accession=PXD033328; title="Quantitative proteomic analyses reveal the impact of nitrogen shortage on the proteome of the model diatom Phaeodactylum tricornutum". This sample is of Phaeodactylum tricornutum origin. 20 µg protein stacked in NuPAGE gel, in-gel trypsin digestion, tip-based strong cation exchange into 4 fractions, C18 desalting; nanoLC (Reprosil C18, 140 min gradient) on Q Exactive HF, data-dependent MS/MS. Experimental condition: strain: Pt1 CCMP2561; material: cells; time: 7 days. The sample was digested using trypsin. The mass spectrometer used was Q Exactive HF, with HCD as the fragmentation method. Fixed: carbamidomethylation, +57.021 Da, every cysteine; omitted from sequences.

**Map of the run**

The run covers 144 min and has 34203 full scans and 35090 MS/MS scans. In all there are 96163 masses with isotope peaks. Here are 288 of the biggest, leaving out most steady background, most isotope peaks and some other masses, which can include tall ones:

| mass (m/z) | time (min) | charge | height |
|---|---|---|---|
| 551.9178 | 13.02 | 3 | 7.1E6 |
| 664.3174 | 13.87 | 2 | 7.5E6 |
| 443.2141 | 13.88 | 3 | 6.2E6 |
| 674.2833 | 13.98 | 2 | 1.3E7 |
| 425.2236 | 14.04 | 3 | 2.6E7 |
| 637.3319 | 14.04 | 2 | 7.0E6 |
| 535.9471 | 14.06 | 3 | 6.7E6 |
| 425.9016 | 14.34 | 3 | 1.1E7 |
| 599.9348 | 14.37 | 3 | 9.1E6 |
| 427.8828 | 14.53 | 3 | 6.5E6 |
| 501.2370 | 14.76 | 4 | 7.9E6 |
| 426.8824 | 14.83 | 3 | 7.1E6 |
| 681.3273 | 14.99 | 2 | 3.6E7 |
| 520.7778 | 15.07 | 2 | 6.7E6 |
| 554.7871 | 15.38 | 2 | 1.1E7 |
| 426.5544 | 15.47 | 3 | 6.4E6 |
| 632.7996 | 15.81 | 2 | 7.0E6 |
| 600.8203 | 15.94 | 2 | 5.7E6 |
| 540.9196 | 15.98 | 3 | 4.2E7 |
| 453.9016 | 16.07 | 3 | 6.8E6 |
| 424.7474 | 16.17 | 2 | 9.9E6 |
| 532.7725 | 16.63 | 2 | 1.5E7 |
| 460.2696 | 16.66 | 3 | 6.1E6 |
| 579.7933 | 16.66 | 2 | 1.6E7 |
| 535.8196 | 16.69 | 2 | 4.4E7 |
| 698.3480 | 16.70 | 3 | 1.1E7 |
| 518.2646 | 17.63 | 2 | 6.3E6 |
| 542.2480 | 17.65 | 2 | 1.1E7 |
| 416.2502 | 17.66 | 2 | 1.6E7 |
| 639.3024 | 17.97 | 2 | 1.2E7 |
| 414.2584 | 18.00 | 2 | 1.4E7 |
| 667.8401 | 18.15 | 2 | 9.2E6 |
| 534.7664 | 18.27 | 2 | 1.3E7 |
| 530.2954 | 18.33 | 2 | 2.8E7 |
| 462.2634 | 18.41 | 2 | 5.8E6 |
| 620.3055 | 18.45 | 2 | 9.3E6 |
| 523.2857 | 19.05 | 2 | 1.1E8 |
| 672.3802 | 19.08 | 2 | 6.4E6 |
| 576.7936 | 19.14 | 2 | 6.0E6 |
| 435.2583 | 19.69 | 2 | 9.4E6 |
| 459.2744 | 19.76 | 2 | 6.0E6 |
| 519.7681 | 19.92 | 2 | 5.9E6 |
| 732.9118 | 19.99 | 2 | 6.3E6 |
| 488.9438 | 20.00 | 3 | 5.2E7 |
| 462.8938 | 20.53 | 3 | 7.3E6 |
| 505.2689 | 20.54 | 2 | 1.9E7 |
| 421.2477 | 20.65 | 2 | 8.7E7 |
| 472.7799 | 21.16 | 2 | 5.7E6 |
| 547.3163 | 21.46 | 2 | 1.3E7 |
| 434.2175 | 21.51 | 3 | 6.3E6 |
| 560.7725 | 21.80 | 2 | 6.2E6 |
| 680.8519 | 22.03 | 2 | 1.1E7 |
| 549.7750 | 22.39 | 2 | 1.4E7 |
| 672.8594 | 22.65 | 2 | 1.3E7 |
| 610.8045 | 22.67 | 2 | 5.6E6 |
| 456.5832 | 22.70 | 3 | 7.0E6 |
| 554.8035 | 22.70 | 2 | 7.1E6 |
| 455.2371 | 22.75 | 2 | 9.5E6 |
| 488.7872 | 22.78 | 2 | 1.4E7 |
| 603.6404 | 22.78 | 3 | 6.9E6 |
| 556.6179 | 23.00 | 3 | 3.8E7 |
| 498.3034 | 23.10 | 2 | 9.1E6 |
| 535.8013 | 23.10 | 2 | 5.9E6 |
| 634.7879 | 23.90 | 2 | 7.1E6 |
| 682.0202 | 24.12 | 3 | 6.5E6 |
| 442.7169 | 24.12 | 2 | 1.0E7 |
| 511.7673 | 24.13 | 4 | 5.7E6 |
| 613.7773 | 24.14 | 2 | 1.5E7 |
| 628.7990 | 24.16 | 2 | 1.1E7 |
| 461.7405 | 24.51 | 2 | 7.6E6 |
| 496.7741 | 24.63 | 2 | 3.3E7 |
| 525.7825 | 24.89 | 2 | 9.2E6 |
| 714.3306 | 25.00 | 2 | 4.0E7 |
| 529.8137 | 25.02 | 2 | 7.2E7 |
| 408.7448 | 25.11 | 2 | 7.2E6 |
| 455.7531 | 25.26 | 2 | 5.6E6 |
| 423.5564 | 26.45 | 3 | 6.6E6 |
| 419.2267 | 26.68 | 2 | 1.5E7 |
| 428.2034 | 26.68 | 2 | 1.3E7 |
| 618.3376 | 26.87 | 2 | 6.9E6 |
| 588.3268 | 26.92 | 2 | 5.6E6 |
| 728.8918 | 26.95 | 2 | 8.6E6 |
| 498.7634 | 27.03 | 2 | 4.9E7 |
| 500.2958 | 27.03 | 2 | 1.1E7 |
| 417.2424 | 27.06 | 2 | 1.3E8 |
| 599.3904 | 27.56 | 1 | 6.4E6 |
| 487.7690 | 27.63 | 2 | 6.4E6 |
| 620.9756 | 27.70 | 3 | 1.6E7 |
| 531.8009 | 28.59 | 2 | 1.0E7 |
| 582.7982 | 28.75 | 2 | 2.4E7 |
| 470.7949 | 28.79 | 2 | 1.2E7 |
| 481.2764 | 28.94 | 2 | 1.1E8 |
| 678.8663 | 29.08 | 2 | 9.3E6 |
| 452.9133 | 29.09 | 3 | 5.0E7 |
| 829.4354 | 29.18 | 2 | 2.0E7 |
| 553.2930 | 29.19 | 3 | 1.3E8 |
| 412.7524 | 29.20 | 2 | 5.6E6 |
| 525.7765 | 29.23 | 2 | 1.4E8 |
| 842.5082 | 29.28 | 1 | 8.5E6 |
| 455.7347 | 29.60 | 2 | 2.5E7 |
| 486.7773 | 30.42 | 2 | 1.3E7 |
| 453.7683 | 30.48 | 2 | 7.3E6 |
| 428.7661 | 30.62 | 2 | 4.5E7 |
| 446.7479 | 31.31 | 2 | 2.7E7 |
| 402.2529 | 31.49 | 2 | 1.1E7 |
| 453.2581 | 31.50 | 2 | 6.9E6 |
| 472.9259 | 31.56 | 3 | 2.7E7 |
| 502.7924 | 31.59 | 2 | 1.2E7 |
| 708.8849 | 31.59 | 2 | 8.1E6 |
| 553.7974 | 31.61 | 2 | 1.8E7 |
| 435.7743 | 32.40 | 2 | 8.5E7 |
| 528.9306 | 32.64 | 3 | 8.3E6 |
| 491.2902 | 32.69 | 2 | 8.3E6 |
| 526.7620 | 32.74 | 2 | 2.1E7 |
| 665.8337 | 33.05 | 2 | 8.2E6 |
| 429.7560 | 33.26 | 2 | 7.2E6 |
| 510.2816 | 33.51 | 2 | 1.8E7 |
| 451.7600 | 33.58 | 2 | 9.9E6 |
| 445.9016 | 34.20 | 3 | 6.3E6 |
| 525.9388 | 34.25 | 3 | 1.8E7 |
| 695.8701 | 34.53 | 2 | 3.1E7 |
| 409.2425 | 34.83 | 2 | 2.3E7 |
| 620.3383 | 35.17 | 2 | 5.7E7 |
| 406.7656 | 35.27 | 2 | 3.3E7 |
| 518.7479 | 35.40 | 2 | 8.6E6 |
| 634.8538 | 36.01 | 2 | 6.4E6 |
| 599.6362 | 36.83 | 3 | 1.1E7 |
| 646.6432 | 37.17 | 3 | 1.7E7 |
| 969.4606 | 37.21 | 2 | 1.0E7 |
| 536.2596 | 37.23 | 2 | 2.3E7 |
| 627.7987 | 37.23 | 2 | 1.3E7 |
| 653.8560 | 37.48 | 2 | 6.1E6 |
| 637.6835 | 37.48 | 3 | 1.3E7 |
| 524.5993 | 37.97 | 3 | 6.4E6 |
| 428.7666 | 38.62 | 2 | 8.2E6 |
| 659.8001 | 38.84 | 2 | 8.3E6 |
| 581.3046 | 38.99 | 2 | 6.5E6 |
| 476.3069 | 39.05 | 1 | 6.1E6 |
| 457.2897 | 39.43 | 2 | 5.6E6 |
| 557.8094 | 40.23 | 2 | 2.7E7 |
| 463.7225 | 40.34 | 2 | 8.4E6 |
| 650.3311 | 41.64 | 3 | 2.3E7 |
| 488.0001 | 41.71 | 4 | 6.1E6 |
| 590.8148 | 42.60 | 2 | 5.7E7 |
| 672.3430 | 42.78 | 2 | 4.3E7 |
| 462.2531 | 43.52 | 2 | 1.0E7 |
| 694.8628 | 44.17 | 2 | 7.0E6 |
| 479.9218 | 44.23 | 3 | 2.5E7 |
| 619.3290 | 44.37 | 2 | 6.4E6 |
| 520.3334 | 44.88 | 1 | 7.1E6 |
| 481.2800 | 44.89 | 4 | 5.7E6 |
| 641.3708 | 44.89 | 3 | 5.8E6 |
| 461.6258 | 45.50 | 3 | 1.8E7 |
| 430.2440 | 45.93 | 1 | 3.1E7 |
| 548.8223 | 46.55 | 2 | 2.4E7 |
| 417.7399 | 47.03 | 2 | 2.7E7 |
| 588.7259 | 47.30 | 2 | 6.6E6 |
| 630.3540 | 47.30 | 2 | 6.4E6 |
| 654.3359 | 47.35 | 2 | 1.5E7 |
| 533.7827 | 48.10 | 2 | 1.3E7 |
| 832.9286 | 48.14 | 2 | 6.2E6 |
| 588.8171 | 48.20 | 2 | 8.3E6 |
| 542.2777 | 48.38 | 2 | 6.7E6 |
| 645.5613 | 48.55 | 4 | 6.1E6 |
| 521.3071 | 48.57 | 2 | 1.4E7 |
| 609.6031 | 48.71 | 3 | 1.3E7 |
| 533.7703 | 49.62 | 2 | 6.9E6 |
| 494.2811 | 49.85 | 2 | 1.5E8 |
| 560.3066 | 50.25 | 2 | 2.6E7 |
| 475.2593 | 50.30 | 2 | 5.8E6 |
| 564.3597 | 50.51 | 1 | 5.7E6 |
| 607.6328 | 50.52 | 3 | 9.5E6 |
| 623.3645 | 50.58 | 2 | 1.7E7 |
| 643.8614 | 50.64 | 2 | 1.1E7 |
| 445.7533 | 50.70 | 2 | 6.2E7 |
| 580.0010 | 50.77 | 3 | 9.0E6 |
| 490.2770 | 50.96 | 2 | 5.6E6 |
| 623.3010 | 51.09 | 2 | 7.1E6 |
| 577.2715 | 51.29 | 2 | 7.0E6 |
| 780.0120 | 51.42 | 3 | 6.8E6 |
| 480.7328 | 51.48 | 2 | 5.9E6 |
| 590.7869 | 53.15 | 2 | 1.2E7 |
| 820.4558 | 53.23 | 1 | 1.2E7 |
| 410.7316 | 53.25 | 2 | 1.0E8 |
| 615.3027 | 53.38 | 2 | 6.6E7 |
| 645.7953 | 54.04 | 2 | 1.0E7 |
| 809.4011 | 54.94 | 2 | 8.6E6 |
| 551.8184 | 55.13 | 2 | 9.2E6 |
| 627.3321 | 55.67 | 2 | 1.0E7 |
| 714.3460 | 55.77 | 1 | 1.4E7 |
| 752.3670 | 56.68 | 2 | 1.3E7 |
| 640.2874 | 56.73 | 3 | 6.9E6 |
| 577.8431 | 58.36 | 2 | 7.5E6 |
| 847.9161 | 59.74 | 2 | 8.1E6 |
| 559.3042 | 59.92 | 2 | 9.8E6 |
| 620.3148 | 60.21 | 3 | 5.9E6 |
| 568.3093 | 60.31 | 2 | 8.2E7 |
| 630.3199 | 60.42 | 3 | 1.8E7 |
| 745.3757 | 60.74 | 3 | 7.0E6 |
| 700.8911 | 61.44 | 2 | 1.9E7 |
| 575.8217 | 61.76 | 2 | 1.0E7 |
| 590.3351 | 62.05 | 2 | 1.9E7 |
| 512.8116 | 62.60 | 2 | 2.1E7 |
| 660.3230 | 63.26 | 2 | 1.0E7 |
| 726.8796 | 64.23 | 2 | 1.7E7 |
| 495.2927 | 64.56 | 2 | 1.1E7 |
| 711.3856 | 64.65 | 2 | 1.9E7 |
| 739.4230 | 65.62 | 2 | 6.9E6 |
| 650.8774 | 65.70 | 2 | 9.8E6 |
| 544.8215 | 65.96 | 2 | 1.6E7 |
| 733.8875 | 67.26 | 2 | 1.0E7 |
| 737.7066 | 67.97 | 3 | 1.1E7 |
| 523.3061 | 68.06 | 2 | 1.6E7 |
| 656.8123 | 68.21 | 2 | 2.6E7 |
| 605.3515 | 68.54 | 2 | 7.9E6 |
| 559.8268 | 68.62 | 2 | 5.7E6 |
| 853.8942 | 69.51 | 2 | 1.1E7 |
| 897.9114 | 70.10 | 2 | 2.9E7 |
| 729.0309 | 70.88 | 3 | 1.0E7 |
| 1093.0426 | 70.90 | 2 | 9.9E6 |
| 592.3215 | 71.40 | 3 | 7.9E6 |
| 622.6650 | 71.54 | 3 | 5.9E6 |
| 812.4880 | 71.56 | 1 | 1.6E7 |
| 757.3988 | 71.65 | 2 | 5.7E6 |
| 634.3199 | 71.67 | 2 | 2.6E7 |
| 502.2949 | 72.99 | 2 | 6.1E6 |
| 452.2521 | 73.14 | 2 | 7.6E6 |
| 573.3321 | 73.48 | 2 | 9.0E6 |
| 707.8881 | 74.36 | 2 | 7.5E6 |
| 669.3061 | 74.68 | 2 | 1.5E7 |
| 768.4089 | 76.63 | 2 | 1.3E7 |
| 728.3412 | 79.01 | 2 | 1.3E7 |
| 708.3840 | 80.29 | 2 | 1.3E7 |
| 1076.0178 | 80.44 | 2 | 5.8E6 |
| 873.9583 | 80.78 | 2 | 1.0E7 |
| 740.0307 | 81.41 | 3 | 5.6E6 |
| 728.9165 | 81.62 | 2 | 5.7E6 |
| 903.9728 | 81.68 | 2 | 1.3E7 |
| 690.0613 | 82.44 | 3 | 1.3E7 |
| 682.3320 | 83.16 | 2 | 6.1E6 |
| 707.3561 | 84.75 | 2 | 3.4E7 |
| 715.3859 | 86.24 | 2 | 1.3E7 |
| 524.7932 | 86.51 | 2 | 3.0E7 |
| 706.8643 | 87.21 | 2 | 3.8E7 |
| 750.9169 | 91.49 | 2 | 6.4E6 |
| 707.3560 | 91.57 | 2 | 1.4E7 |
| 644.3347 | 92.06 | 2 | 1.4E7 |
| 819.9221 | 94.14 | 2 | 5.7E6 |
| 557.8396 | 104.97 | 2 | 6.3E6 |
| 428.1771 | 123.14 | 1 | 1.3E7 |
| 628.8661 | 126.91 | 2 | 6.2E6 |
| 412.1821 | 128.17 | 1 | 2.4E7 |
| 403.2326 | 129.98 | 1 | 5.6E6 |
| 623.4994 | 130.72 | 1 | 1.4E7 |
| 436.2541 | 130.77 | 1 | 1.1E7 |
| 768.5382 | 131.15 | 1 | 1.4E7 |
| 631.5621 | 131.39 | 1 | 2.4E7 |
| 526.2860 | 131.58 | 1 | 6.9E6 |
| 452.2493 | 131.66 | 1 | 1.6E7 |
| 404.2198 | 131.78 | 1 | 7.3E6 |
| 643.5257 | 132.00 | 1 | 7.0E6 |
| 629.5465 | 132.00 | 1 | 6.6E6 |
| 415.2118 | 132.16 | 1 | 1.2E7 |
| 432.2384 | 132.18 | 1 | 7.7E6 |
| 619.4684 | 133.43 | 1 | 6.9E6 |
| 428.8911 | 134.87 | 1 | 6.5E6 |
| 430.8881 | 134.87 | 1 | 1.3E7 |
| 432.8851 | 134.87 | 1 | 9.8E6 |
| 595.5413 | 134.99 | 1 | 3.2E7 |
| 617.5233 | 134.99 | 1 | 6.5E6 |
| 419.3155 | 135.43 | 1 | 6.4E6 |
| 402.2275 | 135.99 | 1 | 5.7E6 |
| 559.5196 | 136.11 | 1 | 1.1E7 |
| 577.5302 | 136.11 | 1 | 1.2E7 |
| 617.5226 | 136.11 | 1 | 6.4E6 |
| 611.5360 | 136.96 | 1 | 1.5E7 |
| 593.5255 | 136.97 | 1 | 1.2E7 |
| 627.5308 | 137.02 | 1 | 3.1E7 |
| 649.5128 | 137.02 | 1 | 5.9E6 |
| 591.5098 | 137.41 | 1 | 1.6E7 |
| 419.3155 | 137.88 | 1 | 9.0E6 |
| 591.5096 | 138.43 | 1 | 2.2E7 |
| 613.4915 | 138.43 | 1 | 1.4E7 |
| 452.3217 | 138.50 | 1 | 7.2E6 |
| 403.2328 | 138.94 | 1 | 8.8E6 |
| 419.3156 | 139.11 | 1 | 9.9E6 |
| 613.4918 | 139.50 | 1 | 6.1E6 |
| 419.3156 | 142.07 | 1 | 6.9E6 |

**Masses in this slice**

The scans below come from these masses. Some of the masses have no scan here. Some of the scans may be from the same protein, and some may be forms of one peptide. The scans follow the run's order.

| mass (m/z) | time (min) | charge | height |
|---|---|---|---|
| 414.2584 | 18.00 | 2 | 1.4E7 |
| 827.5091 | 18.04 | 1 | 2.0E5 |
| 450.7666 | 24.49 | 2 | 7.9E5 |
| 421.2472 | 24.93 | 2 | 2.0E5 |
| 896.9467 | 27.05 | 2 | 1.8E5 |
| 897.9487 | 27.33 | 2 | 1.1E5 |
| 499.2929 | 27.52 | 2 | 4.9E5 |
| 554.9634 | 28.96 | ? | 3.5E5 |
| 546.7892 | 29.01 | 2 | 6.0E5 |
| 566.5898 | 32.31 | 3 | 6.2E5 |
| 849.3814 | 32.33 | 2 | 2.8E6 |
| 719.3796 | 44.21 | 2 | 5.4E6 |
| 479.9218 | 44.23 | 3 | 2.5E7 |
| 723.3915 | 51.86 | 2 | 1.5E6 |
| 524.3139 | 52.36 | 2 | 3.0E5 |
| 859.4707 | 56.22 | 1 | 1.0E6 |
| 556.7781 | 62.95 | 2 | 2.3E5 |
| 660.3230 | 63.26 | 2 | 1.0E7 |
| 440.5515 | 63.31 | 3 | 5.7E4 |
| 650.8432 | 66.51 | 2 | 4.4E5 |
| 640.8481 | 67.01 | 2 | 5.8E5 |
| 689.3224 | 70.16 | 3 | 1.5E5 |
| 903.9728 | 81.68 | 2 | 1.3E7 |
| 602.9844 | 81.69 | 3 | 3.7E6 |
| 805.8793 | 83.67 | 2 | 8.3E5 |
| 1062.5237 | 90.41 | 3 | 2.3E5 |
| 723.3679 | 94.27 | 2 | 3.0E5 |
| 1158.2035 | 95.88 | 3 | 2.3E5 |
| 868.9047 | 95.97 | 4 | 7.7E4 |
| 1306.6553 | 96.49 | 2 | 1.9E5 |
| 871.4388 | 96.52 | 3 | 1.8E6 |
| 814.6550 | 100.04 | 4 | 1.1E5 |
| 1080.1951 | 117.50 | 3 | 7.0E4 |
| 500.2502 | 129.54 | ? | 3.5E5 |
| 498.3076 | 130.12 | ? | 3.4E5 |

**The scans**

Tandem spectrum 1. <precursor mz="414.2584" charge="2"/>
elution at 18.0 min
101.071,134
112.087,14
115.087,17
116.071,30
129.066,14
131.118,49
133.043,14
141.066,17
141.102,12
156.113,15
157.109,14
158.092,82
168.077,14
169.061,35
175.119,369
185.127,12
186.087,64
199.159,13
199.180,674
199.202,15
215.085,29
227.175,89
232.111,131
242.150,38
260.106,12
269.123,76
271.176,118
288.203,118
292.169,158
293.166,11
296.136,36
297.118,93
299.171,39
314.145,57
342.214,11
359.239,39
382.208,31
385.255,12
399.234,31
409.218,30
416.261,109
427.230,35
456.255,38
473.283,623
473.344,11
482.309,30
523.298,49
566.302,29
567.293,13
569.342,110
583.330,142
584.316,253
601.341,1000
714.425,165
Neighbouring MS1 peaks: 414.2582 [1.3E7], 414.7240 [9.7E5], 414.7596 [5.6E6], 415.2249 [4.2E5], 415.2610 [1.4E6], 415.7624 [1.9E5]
Candidates:
#1 IIQGGALR 99%
From: Uncharacterized protein (PHATRDRAFT_45465, B7FXS8)
Ion assignments:
mz,ion
101.071,Imm-Q
112.087,Imm-R-NH3
129.066,int. GA
157.109,y1-H2O
158.092,y1-NH3
175.119,y1
185.127,int. AL
186.087,int. QG
199.180,a2
227.175,b2
242.150,int. IQ
271.176,y2-NH3
288.203,y2
299.171,int. IQG
314.145,int. QGGA
342.214,y3-NH3
359.239,y3
399.234,y4-NH3
416.261,y4
456.255,y5-NH3
473.283,y5
584.316,y6-NH3
601.341,y6
714.425,y7

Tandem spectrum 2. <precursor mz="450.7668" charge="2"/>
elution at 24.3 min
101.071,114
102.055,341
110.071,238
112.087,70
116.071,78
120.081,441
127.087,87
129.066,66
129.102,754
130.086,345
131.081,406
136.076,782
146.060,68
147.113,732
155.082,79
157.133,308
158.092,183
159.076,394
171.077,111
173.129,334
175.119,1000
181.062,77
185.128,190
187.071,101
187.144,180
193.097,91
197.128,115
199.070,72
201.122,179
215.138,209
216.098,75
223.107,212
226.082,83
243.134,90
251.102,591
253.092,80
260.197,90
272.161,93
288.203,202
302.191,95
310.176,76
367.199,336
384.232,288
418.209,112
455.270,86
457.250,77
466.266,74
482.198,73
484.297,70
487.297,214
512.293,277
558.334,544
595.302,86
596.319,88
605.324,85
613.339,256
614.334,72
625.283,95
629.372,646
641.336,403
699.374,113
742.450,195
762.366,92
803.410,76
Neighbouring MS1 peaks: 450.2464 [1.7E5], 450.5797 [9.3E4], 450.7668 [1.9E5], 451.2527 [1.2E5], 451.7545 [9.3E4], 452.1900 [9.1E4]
Candidates:
#1 SALAAAQLR 99%
From: Uncharacterized protein (PHATRDRAFT_45589, B7FY69)
Ion assignments:
mz,ion
101.071,Imm-Q
112.087,Imm-R-NH3
131.081,a2
158.092,y1-NH3
159.076,b2
175.119,y1
272.161,b3
288.203,y2
487.297,y4
558.334,y5
629.372,y6
742.450,y7

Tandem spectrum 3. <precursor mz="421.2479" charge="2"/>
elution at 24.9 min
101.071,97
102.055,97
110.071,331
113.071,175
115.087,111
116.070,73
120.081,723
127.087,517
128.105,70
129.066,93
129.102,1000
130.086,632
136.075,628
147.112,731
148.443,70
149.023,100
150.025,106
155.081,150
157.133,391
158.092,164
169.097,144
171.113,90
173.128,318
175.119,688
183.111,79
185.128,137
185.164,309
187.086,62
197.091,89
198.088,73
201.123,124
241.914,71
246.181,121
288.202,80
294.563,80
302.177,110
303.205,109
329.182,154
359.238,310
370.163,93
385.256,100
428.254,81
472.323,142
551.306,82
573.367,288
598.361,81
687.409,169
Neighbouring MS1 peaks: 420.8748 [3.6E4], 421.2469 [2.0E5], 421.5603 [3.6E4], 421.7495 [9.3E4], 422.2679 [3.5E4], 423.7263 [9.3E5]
Candidates:
#1 GPNTIAIR 99%
From: Uncharacterized protein (PHATRDRAFT_45465, B7FXS8)
Ion assignments:
mz,ion
127.087,a2
155.081,b2
158.092,y1-NH3
175.119,y1
288.202,y2
329.182,int. NTI
359.238,y3
472.323,y4
573.367,y5
687.409,y6

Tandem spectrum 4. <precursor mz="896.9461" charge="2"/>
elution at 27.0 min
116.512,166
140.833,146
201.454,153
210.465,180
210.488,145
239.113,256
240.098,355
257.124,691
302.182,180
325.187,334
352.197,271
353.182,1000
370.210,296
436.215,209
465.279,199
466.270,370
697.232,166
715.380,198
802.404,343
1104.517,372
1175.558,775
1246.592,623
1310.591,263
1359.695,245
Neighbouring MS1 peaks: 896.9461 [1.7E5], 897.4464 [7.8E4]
Candidates:
#1 QQLLAASSQSPM(ox)VSSSR 90%
From: Uncharacterized protein (PHATRDRAFT_45589, B7FY69)
Ion assignments:
mz,ion
239.113,b2-H2O
240.098,b2-NH3
257.124,b2
352.197,b3-H2O
353.182,b3-NH3
370.210,b3
436.215,y4
465.279,b4-H2O
466.270,b4-NH3
802.404,y8-CH4SO
1175.558,y12-CH4SO
1310.591,y13
1359.695,y14-CH4SO

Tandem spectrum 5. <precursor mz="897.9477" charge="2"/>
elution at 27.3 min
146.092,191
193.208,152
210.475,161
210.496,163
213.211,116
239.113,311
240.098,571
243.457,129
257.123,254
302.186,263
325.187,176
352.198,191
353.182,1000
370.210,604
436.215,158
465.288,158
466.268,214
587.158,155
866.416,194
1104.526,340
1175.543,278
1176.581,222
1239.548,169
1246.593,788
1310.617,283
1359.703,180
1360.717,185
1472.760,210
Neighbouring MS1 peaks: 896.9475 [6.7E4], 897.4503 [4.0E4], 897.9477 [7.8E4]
Candidates:
#1 QQLLAASSQSPM(ox)VSSSR with an M+2 precursor 90%
From: Uncharacterized protein (PHATRDRAFT_45589, B7FY69)
Ion assignments:
mz,ion
239.113,b2-H2O
240.098,b2-NH3
257.123,b2
352.198,b3-H2O
353.182,b3-NH3
370.210,b3
436.215,y4
465.288,b4-H2O
466.268,b4-NH3
866.416,y8
1104.526,y11-CH4SO
1239.548,y12
1310.617,y13

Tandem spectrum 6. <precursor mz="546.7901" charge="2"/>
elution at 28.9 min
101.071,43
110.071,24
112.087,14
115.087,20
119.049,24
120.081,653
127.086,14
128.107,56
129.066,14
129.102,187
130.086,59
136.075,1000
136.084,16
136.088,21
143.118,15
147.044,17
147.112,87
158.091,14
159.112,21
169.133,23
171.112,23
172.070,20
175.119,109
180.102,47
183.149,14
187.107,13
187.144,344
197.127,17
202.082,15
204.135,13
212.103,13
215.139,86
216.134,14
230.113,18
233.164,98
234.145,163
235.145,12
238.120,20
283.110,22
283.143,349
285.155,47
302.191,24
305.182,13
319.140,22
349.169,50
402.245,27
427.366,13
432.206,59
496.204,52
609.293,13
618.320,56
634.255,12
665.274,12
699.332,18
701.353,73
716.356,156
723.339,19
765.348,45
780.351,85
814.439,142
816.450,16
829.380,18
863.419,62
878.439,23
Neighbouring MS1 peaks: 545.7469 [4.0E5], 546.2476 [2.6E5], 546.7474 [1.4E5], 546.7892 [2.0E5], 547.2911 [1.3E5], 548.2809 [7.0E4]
Candidates:
#1 TIIM(ox)TDNLR 80%
#2 anything else 20%
From: Uncharacterized protein (PHATR_36721, B5Y3H7), if the peptide is right
Ion assignments:
mz,ion
112.087,Imm-R-NH3
158.091,y1-NH3
175.119,y1
187.144,a2
197.127,b2-H2O
215.139,b2
402.245,y3
618.320,y5
701.353,y6-CH4SO
765.348,y6
814.439,y7-CH4SO
878.439,y7

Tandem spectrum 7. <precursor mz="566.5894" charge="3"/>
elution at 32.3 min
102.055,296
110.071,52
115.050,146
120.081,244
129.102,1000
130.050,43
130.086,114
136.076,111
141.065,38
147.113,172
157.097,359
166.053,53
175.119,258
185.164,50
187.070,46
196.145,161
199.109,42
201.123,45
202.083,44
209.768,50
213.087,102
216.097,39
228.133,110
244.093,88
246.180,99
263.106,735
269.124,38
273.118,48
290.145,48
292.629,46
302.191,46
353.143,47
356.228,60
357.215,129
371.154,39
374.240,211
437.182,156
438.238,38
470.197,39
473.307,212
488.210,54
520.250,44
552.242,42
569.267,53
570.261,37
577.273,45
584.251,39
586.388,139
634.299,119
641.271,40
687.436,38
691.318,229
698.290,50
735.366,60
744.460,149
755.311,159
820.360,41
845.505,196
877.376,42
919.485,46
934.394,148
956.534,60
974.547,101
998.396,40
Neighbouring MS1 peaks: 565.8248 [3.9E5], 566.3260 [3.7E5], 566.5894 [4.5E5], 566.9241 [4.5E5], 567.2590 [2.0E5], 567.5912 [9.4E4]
Candidates:
#1 SNANTVIGGEGGGFM(ox)DR 99%
From: Uncharacterized protein (PHATRDRAFT_45465, B7FXS8)
Ion assignments:
mz,ion
102.055,Imm-E
120.081,Imm-F
175.119,y1
202.083,b2
273.118,b3
290.145,y2
292.629,y4 2+
437.182,y3
470.197,b5-H2O
488.210,b5
520.250,y4-CH4SO
569.267,b6-H2O
570.261,b6-NH3
577.273,y5-CH4SO
584.251,y4
641.271,y5
691.318,y7-CH4SO
698.290,y6
755.311,y7
820.360,y8-CH4SO
877.376,y9-CH4SO
998.396,y10

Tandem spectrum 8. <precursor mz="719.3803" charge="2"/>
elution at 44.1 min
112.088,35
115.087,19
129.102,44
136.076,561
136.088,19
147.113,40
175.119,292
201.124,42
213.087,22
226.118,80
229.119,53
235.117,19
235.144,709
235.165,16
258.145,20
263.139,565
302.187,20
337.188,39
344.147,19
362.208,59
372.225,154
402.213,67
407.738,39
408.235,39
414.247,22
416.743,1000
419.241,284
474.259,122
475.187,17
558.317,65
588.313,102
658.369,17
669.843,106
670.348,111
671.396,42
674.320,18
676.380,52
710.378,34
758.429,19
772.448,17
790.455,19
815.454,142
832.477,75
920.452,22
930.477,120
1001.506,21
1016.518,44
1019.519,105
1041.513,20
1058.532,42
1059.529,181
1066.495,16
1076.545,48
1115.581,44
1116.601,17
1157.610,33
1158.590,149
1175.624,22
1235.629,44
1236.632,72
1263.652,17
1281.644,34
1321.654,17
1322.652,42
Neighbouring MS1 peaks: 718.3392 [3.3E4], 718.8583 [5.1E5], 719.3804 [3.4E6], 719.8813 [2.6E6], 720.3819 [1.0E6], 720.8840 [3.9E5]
Candidates:
#1 VYVEDGSLRPFR 99%
From: Uncharacterized protein (PHATRDRAFT_45465, B7FXS8)
Ion assignments:
mz,ion
112.088,Imm-R-NH3
136.076,Imm-Y
175.119,y1
201.124,int. SL
229.119,int. VE
235.144,a2
258.145,int. GSL
263.139,b2
344.147,int. VED
362.208,b3
402.213,y3-NH3
407.738,y7-H2O 2+
408.235,y7-NH3 2+
414.247,int. GSLR
416.743,y7 2+
419.241,y3
474.259,y8 2+
558.317,y4-NH3
588.313,y10 2+
669.843,y11 2+
670.348,y11 2+ isotope
671.396,y5-NH3
710.378,prec-H2O 2+
758.429,y6-NH3
815.454,y7-NH3
832.477,y7
930.477,y8-NH3
1001.506,b9-H2O
1019.519,b9
1058.532,y9-H2O
1059.529,y9-NH3
1076.545,y9
1157.610,y10-H2O
1158.590,y10-NH3
1175.624,y10
1321.654,y11-NH3

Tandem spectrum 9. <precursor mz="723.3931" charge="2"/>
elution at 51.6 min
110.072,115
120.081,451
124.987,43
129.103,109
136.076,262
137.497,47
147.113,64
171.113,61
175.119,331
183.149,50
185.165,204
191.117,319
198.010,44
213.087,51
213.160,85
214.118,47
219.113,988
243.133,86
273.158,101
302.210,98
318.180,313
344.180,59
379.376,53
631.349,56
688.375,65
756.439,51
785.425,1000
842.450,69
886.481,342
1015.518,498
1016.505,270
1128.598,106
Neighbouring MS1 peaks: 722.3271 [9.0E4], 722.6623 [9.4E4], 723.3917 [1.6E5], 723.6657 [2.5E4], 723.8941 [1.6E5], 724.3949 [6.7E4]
Candidates:
#1 FAVIETPGSGNVVR 99%
From: Uncharacterized protein (PHATRDRAFT_45465, B7FXS8)
Ion assignments:
mz,ion
120.081,Imm-F
171.113,int. AV
175.119,y1
185.165,int. VI-CO
191.117,a2
213.160,int. VI
214.118,int. NV
219.113,b2
243.133,int. IE
318.180,b3
344.180,int. IET
631.349,y6
688.375,y7
785.425,y8
886.481,y9
1015.518,y10
1128.598,y11

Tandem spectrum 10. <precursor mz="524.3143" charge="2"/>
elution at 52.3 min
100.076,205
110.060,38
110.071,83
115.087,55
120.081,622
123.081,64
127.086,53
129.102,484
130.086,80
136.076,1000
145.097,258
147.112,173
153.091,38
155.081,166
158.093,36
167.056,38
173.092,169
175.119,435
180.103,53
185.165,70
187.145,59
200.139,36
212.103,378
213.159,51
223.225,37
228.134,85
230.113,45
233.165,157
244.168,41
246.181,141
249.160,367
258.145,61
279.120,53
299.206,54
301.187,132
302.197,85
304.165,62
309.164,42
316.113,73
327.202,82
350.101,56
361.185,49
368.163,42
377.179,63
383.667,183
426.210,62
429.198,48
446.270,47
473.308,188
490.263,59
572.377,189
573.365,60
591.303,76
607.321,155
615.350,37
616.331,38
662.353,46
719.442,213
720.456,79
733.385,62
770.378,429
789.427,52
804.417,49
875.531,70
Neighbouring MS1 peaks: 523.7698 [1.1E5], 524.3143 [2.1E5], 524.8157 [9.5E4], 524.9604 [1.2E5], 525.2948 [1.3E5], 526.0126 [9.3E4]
Candidates:
#1 ATGVFVGGIVK 99%
From: Uncharacterized protein (PHATRDRAFT_45589, B7FY69)
Ion assignments:
mz,ion
120.081,Imm-F
129.102,y1-H2O
130.086,y1-NH3
145.097,a2
147.112,y1
155.081,b2-H2O
173.092,b2
212.103,b3-H2O
228.134,int. GGI
230.113,b3
246.181,y2
258.145,int. TGV
304.165,int. GVF
327.202,int. VGGI
361.185,int. FVGG
473.308,y5
572.377,y6
719.442,y7
875.531,y9

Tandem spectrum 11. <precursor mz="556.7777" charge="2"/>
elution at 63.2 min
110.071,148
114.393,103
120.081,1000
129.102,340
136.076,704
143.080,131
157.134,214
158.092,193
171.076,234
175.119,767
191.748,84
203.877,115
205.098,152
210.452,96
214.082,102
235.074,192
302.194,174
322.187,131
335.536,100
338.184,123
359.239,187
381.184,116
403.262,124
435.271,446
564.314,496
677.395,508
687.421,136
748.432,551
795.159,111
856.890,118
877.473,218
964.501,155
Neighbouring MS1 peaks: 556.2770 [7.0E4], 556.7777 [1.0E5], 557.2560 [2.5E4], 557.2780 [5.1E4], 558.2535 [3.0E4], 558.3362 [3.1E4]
Candidates:
#1 M(ox)SEALELFR with an M+1 precursor 99%
From: Uncharacterized protein (PHATR_36721, B5Y3H7)
Ion assignments:
mz,ion
120.081,Imm-F
158.092,y1-NH3
171.076,b2-CH4SO
175.119,y1
235.074,b2
322.187,y2
435.271,y3
564.314,y4
677.395,y5
748.432,y6
877.473,y7
964.501,y8

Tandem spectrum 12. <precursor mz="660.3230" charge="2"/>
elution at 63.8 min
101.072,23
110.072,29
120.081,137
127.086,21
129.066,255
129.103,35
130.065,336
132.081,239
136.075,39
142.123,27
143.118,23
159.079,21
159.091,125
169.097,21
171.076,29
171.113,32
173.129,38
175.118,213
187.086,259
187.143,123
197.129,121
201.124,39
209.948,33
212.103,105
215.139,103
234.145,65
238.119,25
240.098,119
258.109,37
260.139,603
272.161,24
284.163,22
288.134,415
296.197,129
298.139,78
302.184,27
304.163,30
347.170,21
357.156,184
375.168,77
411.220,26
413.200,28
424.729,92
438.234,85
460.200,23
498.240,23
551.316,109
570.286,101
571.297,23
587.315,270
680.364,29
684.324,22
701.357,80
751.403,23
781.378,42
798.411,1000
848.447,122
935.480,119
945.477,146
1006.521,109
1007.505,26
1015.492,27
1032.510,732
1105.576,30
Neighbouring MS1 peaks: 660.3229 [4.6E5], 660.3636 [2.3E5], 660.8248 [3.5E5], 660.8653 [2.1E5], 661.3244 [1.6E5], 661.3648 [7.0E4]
Candidates:
#1 TWSFPNPSVER 99%
From: Uncharacterized protein (PHATRDRAFT_45465, B7FXS8)
Ion assignments:
mz,ion
120.081,Imm-F
159.091,Imm-W
175.118,y1
212.103,int. PN
260.139,a2
284.163,int. PSV
288.134,b2
304.163,y2
347.170,a3
357.156,b3-H2O
375.168,b3
413.200,int. PSVE
570.286,y5-NH3
587.315,y5
684.324,y6-NH3
701.357,y6
781.378,y7-NH3
798.411,y7
945.477,y8
1015.492,y9-NH3
1032.510,y9

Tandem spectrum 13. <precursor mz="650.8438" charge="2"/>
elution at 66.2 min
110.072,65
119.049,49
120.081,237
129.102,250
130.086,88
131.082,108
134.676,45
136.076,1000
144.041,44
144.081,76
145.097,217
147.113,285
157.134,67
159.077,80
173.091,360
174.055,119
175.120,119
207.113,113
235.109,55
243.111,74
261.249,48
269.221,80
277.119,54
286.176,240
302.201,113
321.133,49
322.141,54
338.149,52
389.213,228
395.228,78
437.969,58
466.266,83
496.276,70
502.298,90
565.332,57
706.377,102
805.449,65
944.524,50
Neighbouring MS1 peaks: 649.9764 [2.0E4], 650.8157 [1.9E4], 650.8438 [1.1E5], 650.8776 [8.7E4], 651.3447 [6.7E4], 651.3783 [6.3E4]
Candidates:
#1 SAYAETIVAFTK 99%
From: XTP/dITP diphosphatase (PTTT1_LOCUS43441, A0A8J9X8L7)
Ion assignments:
mz,ion
120.081,Imm-F
129.102,y1-H2O
130.086,y1-NH3
131.082,a2
136.076,Imm-Y
147.113,y1
159.077,b2
207.113,int. AY-CO
235.109,int. AY
322.141,b3
395.228,y3
466.266,y4
565.332,y5

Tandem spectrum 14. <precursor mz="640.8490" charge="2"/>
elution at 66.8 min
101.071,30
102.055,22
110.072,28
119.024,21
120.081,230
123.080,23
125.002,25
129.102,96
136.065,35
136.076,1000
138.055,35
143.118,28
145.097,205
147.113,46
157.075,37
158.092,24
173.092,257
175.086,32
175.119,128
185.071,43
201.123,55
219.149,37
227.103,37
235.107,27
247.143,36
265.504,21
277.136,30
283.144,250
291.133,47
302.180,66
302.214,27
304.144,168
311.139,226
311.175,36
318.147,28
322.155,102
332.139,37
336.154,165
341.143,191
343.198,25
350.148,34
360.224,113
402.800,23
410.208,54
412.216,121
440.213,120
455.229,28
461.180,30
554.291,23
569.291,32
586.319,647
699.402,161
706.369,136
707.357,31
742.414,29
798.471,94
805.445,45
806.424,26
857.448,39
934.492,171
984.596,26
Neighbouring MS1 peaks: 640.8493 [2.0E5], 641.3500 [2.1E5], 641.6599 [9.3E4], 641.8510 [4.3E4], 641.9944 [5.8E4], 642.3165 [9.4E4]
Candidates:
#1 TAYFVIPENVK 99%
From: Uncharacterized protein (PHATRDRAFT_45589, B7FY69)
Ion assignments:
mz,ion
102.055,Imm-E
120.081,Imm-F
129.102,y1-H2O
136.076,Imm-Y
145.097,a2
147.113,y1
173.092,b2
219.149,int. FV-CO
227.103,int. PE
235.107,int. AY
247.143,int. FV
283.144,int. YF-CO
311.139,int. YF
318.147,b3-H2O
336.154,b3
341.143,int. PEN
343.198,y3-NH3
360.224,y3
410.208,int. YFV
440.213,int. PENV
569.291,y5-NH3
586.319,y5
699.402,y6
798.471,y7

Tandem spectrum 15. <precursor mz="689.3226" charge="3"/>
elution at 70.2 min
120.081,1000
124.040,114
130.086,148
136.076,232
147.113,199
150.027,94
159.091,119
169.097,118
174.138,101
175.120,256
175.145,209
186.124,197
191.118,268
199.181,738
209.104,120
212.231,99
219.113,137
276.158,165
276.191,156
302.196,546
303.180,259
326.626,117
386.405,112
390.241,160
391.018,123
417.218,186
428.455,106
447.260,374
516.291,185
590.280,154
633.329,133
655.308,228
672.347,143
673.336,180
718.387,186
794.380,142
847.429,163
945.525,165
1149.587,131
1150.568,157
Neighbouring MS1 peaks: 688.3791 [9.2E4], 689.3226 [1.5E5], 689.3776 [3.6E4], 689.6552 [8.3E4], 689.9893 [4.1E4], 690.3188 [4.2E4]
Candidates:
#1 YRIDGIEFEM(ox)YDVGGQR with an M+2 precursor 90%
From: Uncharacterized protein (PHATR_36721, B5Y3H7)
Ion assignments:
mz,ion
120.081,Imm-F
136.076,Imm-Y
175.120,y1
303.180,y2
417.218,y4
516.291,y5
718.387,b6
794.380,y7
847.429,b7

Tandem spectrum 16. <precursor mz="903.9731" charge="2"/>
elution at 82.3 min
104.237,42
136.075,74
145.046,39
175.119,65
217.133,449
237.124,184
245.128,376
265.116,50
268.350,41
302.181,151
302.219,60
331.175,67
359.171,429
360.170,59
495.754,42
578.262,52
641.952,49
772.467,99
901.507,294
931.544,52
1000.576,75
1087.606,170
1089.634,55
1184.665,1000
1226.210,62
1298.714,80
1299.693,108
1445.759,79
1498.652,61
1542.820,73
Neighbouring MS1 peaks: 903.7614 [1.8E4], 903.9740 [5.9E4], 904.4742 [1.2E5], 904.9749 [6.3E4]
Candidates:
#1 TYPFNPSVESVQVALR 99%
From: Uncharacterized protein (PHATRDRAFT_45465, B7FXS8)
Ion assignments:
mz,ion
136.075,Imm-Y
175.119,y1
217.133,int. PF-CO
237.124,a2
245.128,int. PF
265.116,b2
359.171,int. PFN
772.467,y7
901.507,y8
1000.576,y9
1087.606,y10
1184.665,y11
1298.714,y12
1445.759,y13
1542.820,y14

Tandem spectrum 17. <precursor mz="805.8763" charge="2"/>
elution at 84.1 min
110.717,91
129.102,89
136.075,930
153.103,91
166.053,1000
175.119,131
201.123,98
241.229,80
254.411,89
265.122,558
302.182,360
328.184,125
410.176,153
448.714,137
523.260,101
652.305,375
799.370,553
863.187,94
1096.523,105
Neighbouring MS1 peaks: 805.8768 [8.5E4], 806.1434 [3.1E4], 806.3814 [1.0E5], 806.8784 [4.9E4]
Candidates:
#1 NTGHLEFPLSSYVM(ox) 99%
From: Uncharacterized protein (PHATRDRAFT_45465, B7FXS8)
Ion assignments:
mz,ion
136.075,Imm-Y
166.053,y1
201.123,y2-CH4SO
265.122,y2
410.176,b4
448.714,b8 2+
523.260,b5
652.305,b6
799.370,b7
1096.523,b10

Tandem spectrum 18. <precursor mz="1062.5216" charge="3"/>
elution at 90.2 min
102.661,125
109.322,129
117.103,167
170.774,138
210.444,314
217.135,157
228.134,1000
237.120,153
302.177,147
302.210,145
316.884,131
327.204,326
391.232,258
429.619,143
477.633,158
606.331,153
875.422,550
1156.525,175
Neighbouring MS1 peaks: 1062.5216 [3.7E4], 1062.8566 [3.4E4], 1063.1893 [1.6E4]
Candidates:
#1 VQVVM(ox)NTEGRPLDADIELWQGPDNTPFK 60%
#2 anything else 40%
From: Uncharacterized protein (PHATRDRAFT_45465, B7FXS8), if the peptide is right
Ion assignments:
mz,ion
228.134,b2
327.204,b3
391.232,y3
606.331,y5
875.422,y8

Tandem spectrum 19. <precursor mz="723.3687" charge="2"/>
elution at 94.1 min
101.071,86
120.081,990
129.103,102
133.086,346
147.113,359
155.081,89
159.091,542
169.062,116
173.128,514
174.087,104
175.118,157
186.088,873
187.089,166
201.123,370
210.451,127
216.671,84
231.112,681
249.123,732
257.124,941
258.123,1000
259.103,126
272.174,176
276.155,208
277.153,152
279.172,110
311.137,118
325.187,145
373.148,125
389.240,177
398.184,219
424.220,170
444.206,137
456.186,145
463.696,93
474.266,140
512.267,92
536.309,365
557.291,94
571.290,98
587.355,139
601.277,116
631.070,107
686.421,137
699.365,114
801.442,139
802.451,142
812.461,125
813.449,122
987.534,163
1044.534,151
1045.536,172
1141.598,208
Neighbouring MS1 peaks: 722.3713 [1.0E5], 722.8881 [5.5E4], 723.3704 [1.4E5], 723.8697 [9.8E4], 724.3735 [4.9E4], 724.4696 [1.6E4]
Candidates:
#1 EFNSGVLYFIEK 99%
From: Uncharacterized protein (PHATR_36721, B5Y3H7)
Ion assignments:
mz,ion
120.081,Imm-F
129.103,y1-H2O
147.113,y1
249.123,a2
259.103,int. NSG
276.155,y2
373.148,b3-H2O
389.240,y3
424.220,int. LYF
536.309,y4
699.365,y5
812.461,y6
Likely interfering peptide: SLTPGWDVLGLER, charge 2, m/z 721.89; its peaks: y1 175.118, b2 201.123, y4 474.266, y5 587.355, y6 686.421, y7 801.442, y10 1141.598

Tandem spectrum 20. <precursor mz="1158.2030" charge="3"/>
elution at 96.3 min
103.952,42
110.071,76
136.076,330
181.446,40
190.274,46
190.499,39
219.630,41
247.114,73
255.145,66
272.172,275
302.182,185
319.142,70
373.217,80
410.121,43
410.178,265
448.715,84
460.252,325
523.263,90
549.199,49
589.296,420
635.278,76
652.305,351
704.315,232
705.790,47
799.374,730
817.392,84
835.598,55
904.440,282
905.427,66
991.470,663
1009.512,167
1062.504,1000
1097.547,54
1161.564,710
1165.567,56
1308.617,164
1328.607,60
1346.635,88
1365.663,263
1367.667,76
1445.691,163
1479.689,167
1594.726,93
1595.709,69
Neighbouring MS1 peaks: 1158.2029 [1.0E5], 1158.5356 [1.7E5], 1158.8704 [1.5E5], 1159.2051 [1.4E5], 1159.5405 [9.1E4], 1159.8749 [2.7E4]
Against scan 17, the neutral mass is about 1861.85 Da heavier. Shared peaks include scan 17's b4, b5, b6, b7 and b8 2+.
Candidates:
#1 NTGHLEFPLSSYVM(ox)AGSADNGFVASSIDESTPR 99%
From: Uncharacterized protein (PHATRDRAFT_45465, B7FXS8)
Ion assignments:
mz,ion
110.071,Imm-H
136.076,Imm-Y
255.145,y2-NH3
272.172,y2
319.142,int. NGF
373.217,y3
410.178,b4
448.715,b8 2+
460.252,y4
523.263,b5
589.296,y5
635.278,b6-NH3
652.305,b6
704.315,y6
799.374,b7
817.392,y7
904.440,y8
905.427,y18 2+
991.470,y9
1009.512,b9
1062.504,y10
1161.564,y11
1165.567,b11-H2O
1308.617,y12
1328.607,b26 2+
1346.635,b12
1365.663,y13
1445.691,b13
1479.689,y14
1594.726,y15

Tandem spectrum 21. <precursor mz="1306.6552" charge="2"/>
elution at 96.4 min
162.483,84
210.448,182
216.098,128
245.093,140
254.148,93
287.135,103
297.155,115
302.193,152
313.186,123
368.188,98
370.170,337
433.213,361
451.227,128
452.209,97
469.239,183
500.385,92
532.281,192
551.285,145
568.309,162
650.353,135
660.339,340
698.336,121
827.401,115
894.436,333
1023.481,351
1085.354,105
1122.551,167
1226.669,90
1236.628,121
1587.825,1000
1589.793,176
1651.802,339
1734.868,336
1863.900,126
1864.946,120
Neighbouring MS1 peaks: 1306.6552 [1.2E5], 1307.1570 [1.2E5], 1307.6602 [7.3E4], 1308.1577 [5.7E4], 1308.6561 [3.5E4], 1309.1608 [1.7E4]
Candidates:
#1 VVNTATVEFPM(ox)TALVEAYQVGNSR 90%
From: Uncharacterized protein (PHATRDRAFT_45465, B7FXS8)
Ion assignments:
mz,ion
287.135,int. NTA
313.186,b3
433.213,y4
532.281,y5
568.309,b6-H2O
660.339,y6
894.436,y8
1023.481,y9
1122.551,y10
1651.802,y15
1734.868,y16-CH4SO

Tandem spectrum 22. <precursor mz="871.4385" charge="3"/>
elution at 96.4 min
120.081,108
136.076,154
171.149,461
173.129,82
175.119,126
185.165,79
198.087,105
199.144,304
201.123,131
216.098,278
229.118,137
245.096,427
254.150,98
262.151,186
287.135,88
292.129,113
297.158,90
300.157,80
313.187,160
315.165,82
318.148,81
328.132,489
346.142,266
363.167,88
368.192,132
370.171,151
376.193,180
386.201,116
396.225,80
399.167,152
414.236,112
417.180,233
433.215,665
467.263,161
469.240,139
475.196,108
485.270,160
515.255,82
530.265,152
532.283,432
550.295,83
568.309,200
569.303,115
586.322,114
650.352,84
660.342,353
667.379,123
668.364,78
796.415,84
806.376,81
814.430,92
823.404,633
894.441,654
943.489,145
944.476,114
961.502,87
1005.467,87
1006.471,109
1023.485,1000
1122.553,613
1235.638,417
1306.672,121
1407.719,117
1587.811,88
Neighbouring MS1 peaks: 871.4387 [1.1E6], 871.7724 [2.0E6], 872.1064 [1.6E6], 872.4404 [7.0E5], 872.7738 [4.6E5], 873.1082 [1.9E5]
The same neutral mass as scan 21, in a different charge state and at about the same time. Recurring here: that scan's b3, y4, y5, y6, y8, y9 and y10.
Candidates:
#1 VVNTATVEFPM(ox)TALVEAYQVGNSR 99%
From: Uncharacterized protein (PHATRDRAFT_45465, B7FXS8)
Ion assignments:
mz,ion
120.081,Imm-F
136.076,Imm-Y
171.149,a2
173.129,int. TV-CO
175.119,y1
198.087,int. NT-H2O
199.144,b2
201.123,int. TV
216.098,int. NT
229.118,int. VE
245.096,int. PM(ox)
262.151,y2
287.135,int. NTA
292.129,int. YQ
297.158,int. VNT-H2O
300.157,int. VEA
313.187,b3
315.165,int. VNT
328.132,int. PM(ox)T-H2O
346.142,int. PM(ox)T
363.167,int. AYQ
376.193,y3
386.201,int. VNTA
396.225,b4-H2O
414.236,b4
417.180,int. PM(ox)TA
433.215,y4
467.263,b5-H2O
485.270,b5
515.255,y5-NH3
530.265,int. PM(ox)TAL
532.283,y5
568.309,b6-H2O
586.322,b6
660.342,y6
667.379,b7-H2O
668.364,b7-NH3
796.415,b8-H2O
806.376,y7-NH3
814.430,b8
823.404,y7
894.441,y8
943.489,b9-H2O
944.476,b9-NH3
961.502,b9
1005.467,y9-H2O
1006.471,y9-H2O isotope
1023.485,y9
1122.553,y10
1235.638,y11
1306.672,y12
1407.719,y13
1587.811,y15-CH4SO

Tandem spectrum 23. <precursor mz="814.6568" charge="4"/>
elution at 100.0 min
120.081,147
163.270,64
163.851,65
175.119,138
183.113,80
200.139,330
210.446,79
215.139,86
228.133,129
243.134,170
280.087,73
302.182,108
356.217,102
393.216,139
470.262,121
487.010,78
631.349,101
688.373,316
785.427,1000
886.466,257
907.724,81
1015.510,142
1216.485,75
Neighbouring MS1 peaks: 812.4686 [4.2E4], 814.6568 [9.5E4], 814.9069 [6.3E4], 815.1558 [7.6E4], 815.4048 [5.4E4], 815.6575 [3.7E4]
Against scan 9, this peptide measures about 1809.83 Da heavier. Shared peaks include that scan's y1, y6, y7, y8, y9 and y10.
Candidates:
#1 QVIELYTEDGM(ox)DRPFFAVIETPGSGNVVR 90%
From: Uncharacterized protein (PHATRDRAFT_45465, B7FXS8)
Ion assignments:
mz,ion
120.081,Imm-F
175.119,y1
200.139,a2
215.139,int. IE-CO
228.133,b2
243.134,int. IE
356.217,int. IEL
393.216,y8 2+
470.262,b4
631.349,y6
688.373,y7
785.427,y8
886.466,y9
1015.510,y10

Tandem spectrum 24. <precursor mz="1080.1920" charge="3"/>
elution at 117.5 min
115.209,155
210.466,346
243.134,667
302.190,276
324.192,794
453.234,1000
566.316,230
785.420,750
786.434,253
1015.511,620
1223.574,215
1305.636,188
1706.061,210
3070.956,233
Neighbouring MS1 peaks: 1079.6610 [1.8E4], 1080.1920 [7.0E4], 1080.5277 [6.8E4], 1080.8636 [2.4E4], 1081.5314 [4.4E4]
Candidates:
#1 (pyro)-QVIELYTEDGM(ox)DRPFFAVIETPGSGNVVR 60%
#2 anything else 40%
From: Uncharacterized protein (PHATRDRAFT_45465, B7FXS8), if the peptide is right
Ion assignments:
mz,ion
243.134,int. IE
324.192,b3
453.234,b4
566.316,b5
785.420,y8
1015.511,y10

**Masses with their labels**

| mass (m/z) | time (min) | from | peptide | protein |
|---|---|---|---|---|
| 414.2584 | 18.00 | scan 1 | IIQGGALR | Uncharacterized protein (B7FXS8) |
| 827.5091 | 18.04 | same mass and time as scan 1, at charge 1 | IIQGGALR | Uncharacterized protein (B7FXS8) |
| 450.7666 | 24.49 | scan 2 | SALAAAQLR | Uncharacterized protein (B7FY69) |
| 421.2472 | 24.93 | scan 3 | GPNTIAIR | Uncharacterized protein (B7FXS8) |
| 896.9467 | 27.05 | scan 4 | QQLLAASSQSPM(ox)VSSSR | Uncharacterized protein (B7FY69) |
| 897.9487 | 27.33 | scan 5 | QQLLAASSQSPM(ox)VSSSR with an M+2 precursor | Uncharacterized protein (B7FY69) |
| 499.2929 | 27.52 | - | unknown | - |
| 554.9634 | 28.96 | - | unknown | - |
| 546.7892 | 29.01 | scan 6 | TIIM(ox)TDNLR (uncertain) | Uncharacterized protein (B5Y3H7), if the peptide is right |
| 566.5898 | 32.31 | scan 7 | SNANTVIGGEGGGFM(ox)DR | Uncharacterized protein (B7FXS8) |
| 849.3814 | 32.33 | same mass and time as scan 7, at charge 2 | SNANTVIGGEGGGFM(ox)DR | Uncharacterized protein (B7FXS8) |
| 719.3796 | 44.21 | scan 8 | VYVEDGSLRPFR | Uncharacterized protein (B7FXS8) |
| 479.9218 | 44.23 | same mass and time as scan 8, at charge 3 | VYVEDGSLRPFR | Uncharacterized protein (B7FXS8) |
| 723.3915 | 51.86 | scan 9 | FAVIETPGSGNVVR | Uncharacterized protein (B7FXS8) |
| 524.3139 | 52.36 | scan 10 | ATGVFVGGIVK | Uncharacterized protein (B7FY69) |
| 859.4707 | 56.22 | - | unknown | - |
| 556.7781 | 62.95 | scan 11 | M(ox)SEALELFR with an M+1 precursor | Uncharacterized protein (B5Y3H7) |
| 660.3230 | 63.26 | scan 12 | TWSFPNPSVER | Uncharacterized protein (B7FXS8) |
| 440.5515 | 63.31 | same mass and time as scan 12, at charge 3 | TWSFPNPSVER | Uncharacterized protein (B7FXS8) |
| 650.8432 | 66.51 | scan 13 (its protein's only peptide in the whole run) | SAYAETIVAFTK | XTP/dITP diphosphatase (A0A8J9X8L7) (rests on one peptide) |
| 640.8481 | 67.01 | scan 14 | TAYFVIPENVK | Uncharacterized protein (B7FY69) |
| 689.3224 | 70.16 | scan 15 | YRIDGIEFEM(ox)YDVGGQR with an M+2 precursor | Uncharacterized protein (B5Y3H7) |
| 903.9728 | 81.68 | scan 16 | TYPFNPSVESVQVALR | Uncharacterized protein (B7FXS8) |
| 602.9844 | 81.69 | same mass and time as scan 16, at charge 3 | TYPFNPSVESVQVALR | Uncharacterized protein (B7FXS8) |
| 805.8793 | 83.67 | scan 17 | NTGHLEFPLSSYVM(ox) | Uncharacterized protein (B7FXS8) |
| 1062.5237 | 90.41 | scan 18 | VQVVM(ox)NTEGRPLDADIELWQGPDNTPFK (uncertain) | Uncharacterized protein (B7FXS8), if the peptide is right |
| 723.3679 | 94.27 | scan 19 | EFNSGVLYFIEK | Uncharacterized protein (B5Y3H7) |
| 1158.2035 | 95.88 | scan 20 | NTGHLEFPLSSYVM(ox)AGSADNGFVASSIDESTPR | Uncharacterized protein (B7FXS8) |
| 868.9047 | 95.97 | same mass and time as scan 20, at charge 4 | NTGHLEFPLSSYVM(ox)AGSADNGFVASSIDESTPR | Uncharacterized protein (B7FXS8) |
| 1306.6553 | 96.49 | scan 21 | VVNTATVEFPM(ox)TALVEAYQVGNSR | Uncharacterized protein (B7FXS8) |
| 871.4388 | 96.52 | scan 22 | VVNTATVEFPM(ox)TALVEAYQVGNSR | Uncharacterized protein (B7FXS8) |
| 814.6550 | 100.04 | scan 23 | QVIELYTEDGM(ox)DRPFFAVIETPGSGNVVR | Uncharacterized protein (B7FXS8) |
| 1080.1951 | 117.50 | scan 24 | (pyro)-QVIELYTEDGM(ox)DRPFFAVIETPGSGNVVR (uncertain) | Uncharacterized protein (B7FXS8), if the peptide is right |
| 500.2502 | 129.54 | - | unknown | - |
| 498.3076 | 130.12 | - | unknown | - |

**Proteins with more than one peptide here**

- Scans 1, 3, 7, 8, 9, 12, 16, 17, 20, 21, 22 and 23: 11 peptides of Uncharacterized protein (PHATRDRAFT_45465, B7FXS8). These scans cover residues 134-144, 175-186, 194-258 and 279-348 of its 350 residues. Scans 18 and 24 may belong here too.
- Scans 2, 4, 5, 10 and 14: 4 peptides of Uncharacterized protein (PHATRDRAFT_45589, B7FY69). These scans cover residues 127-135, 198-214, 293-303 and 551-561 of its 614 residues.
- Scans 11, 15 and 19: 3 peptides of Uncharacterized protein (PHATR_36721, B5Y3H7). These scans cover residues 152-168, 206-214 and 261-272 of its 323 residues. Scan 6 may belong here too.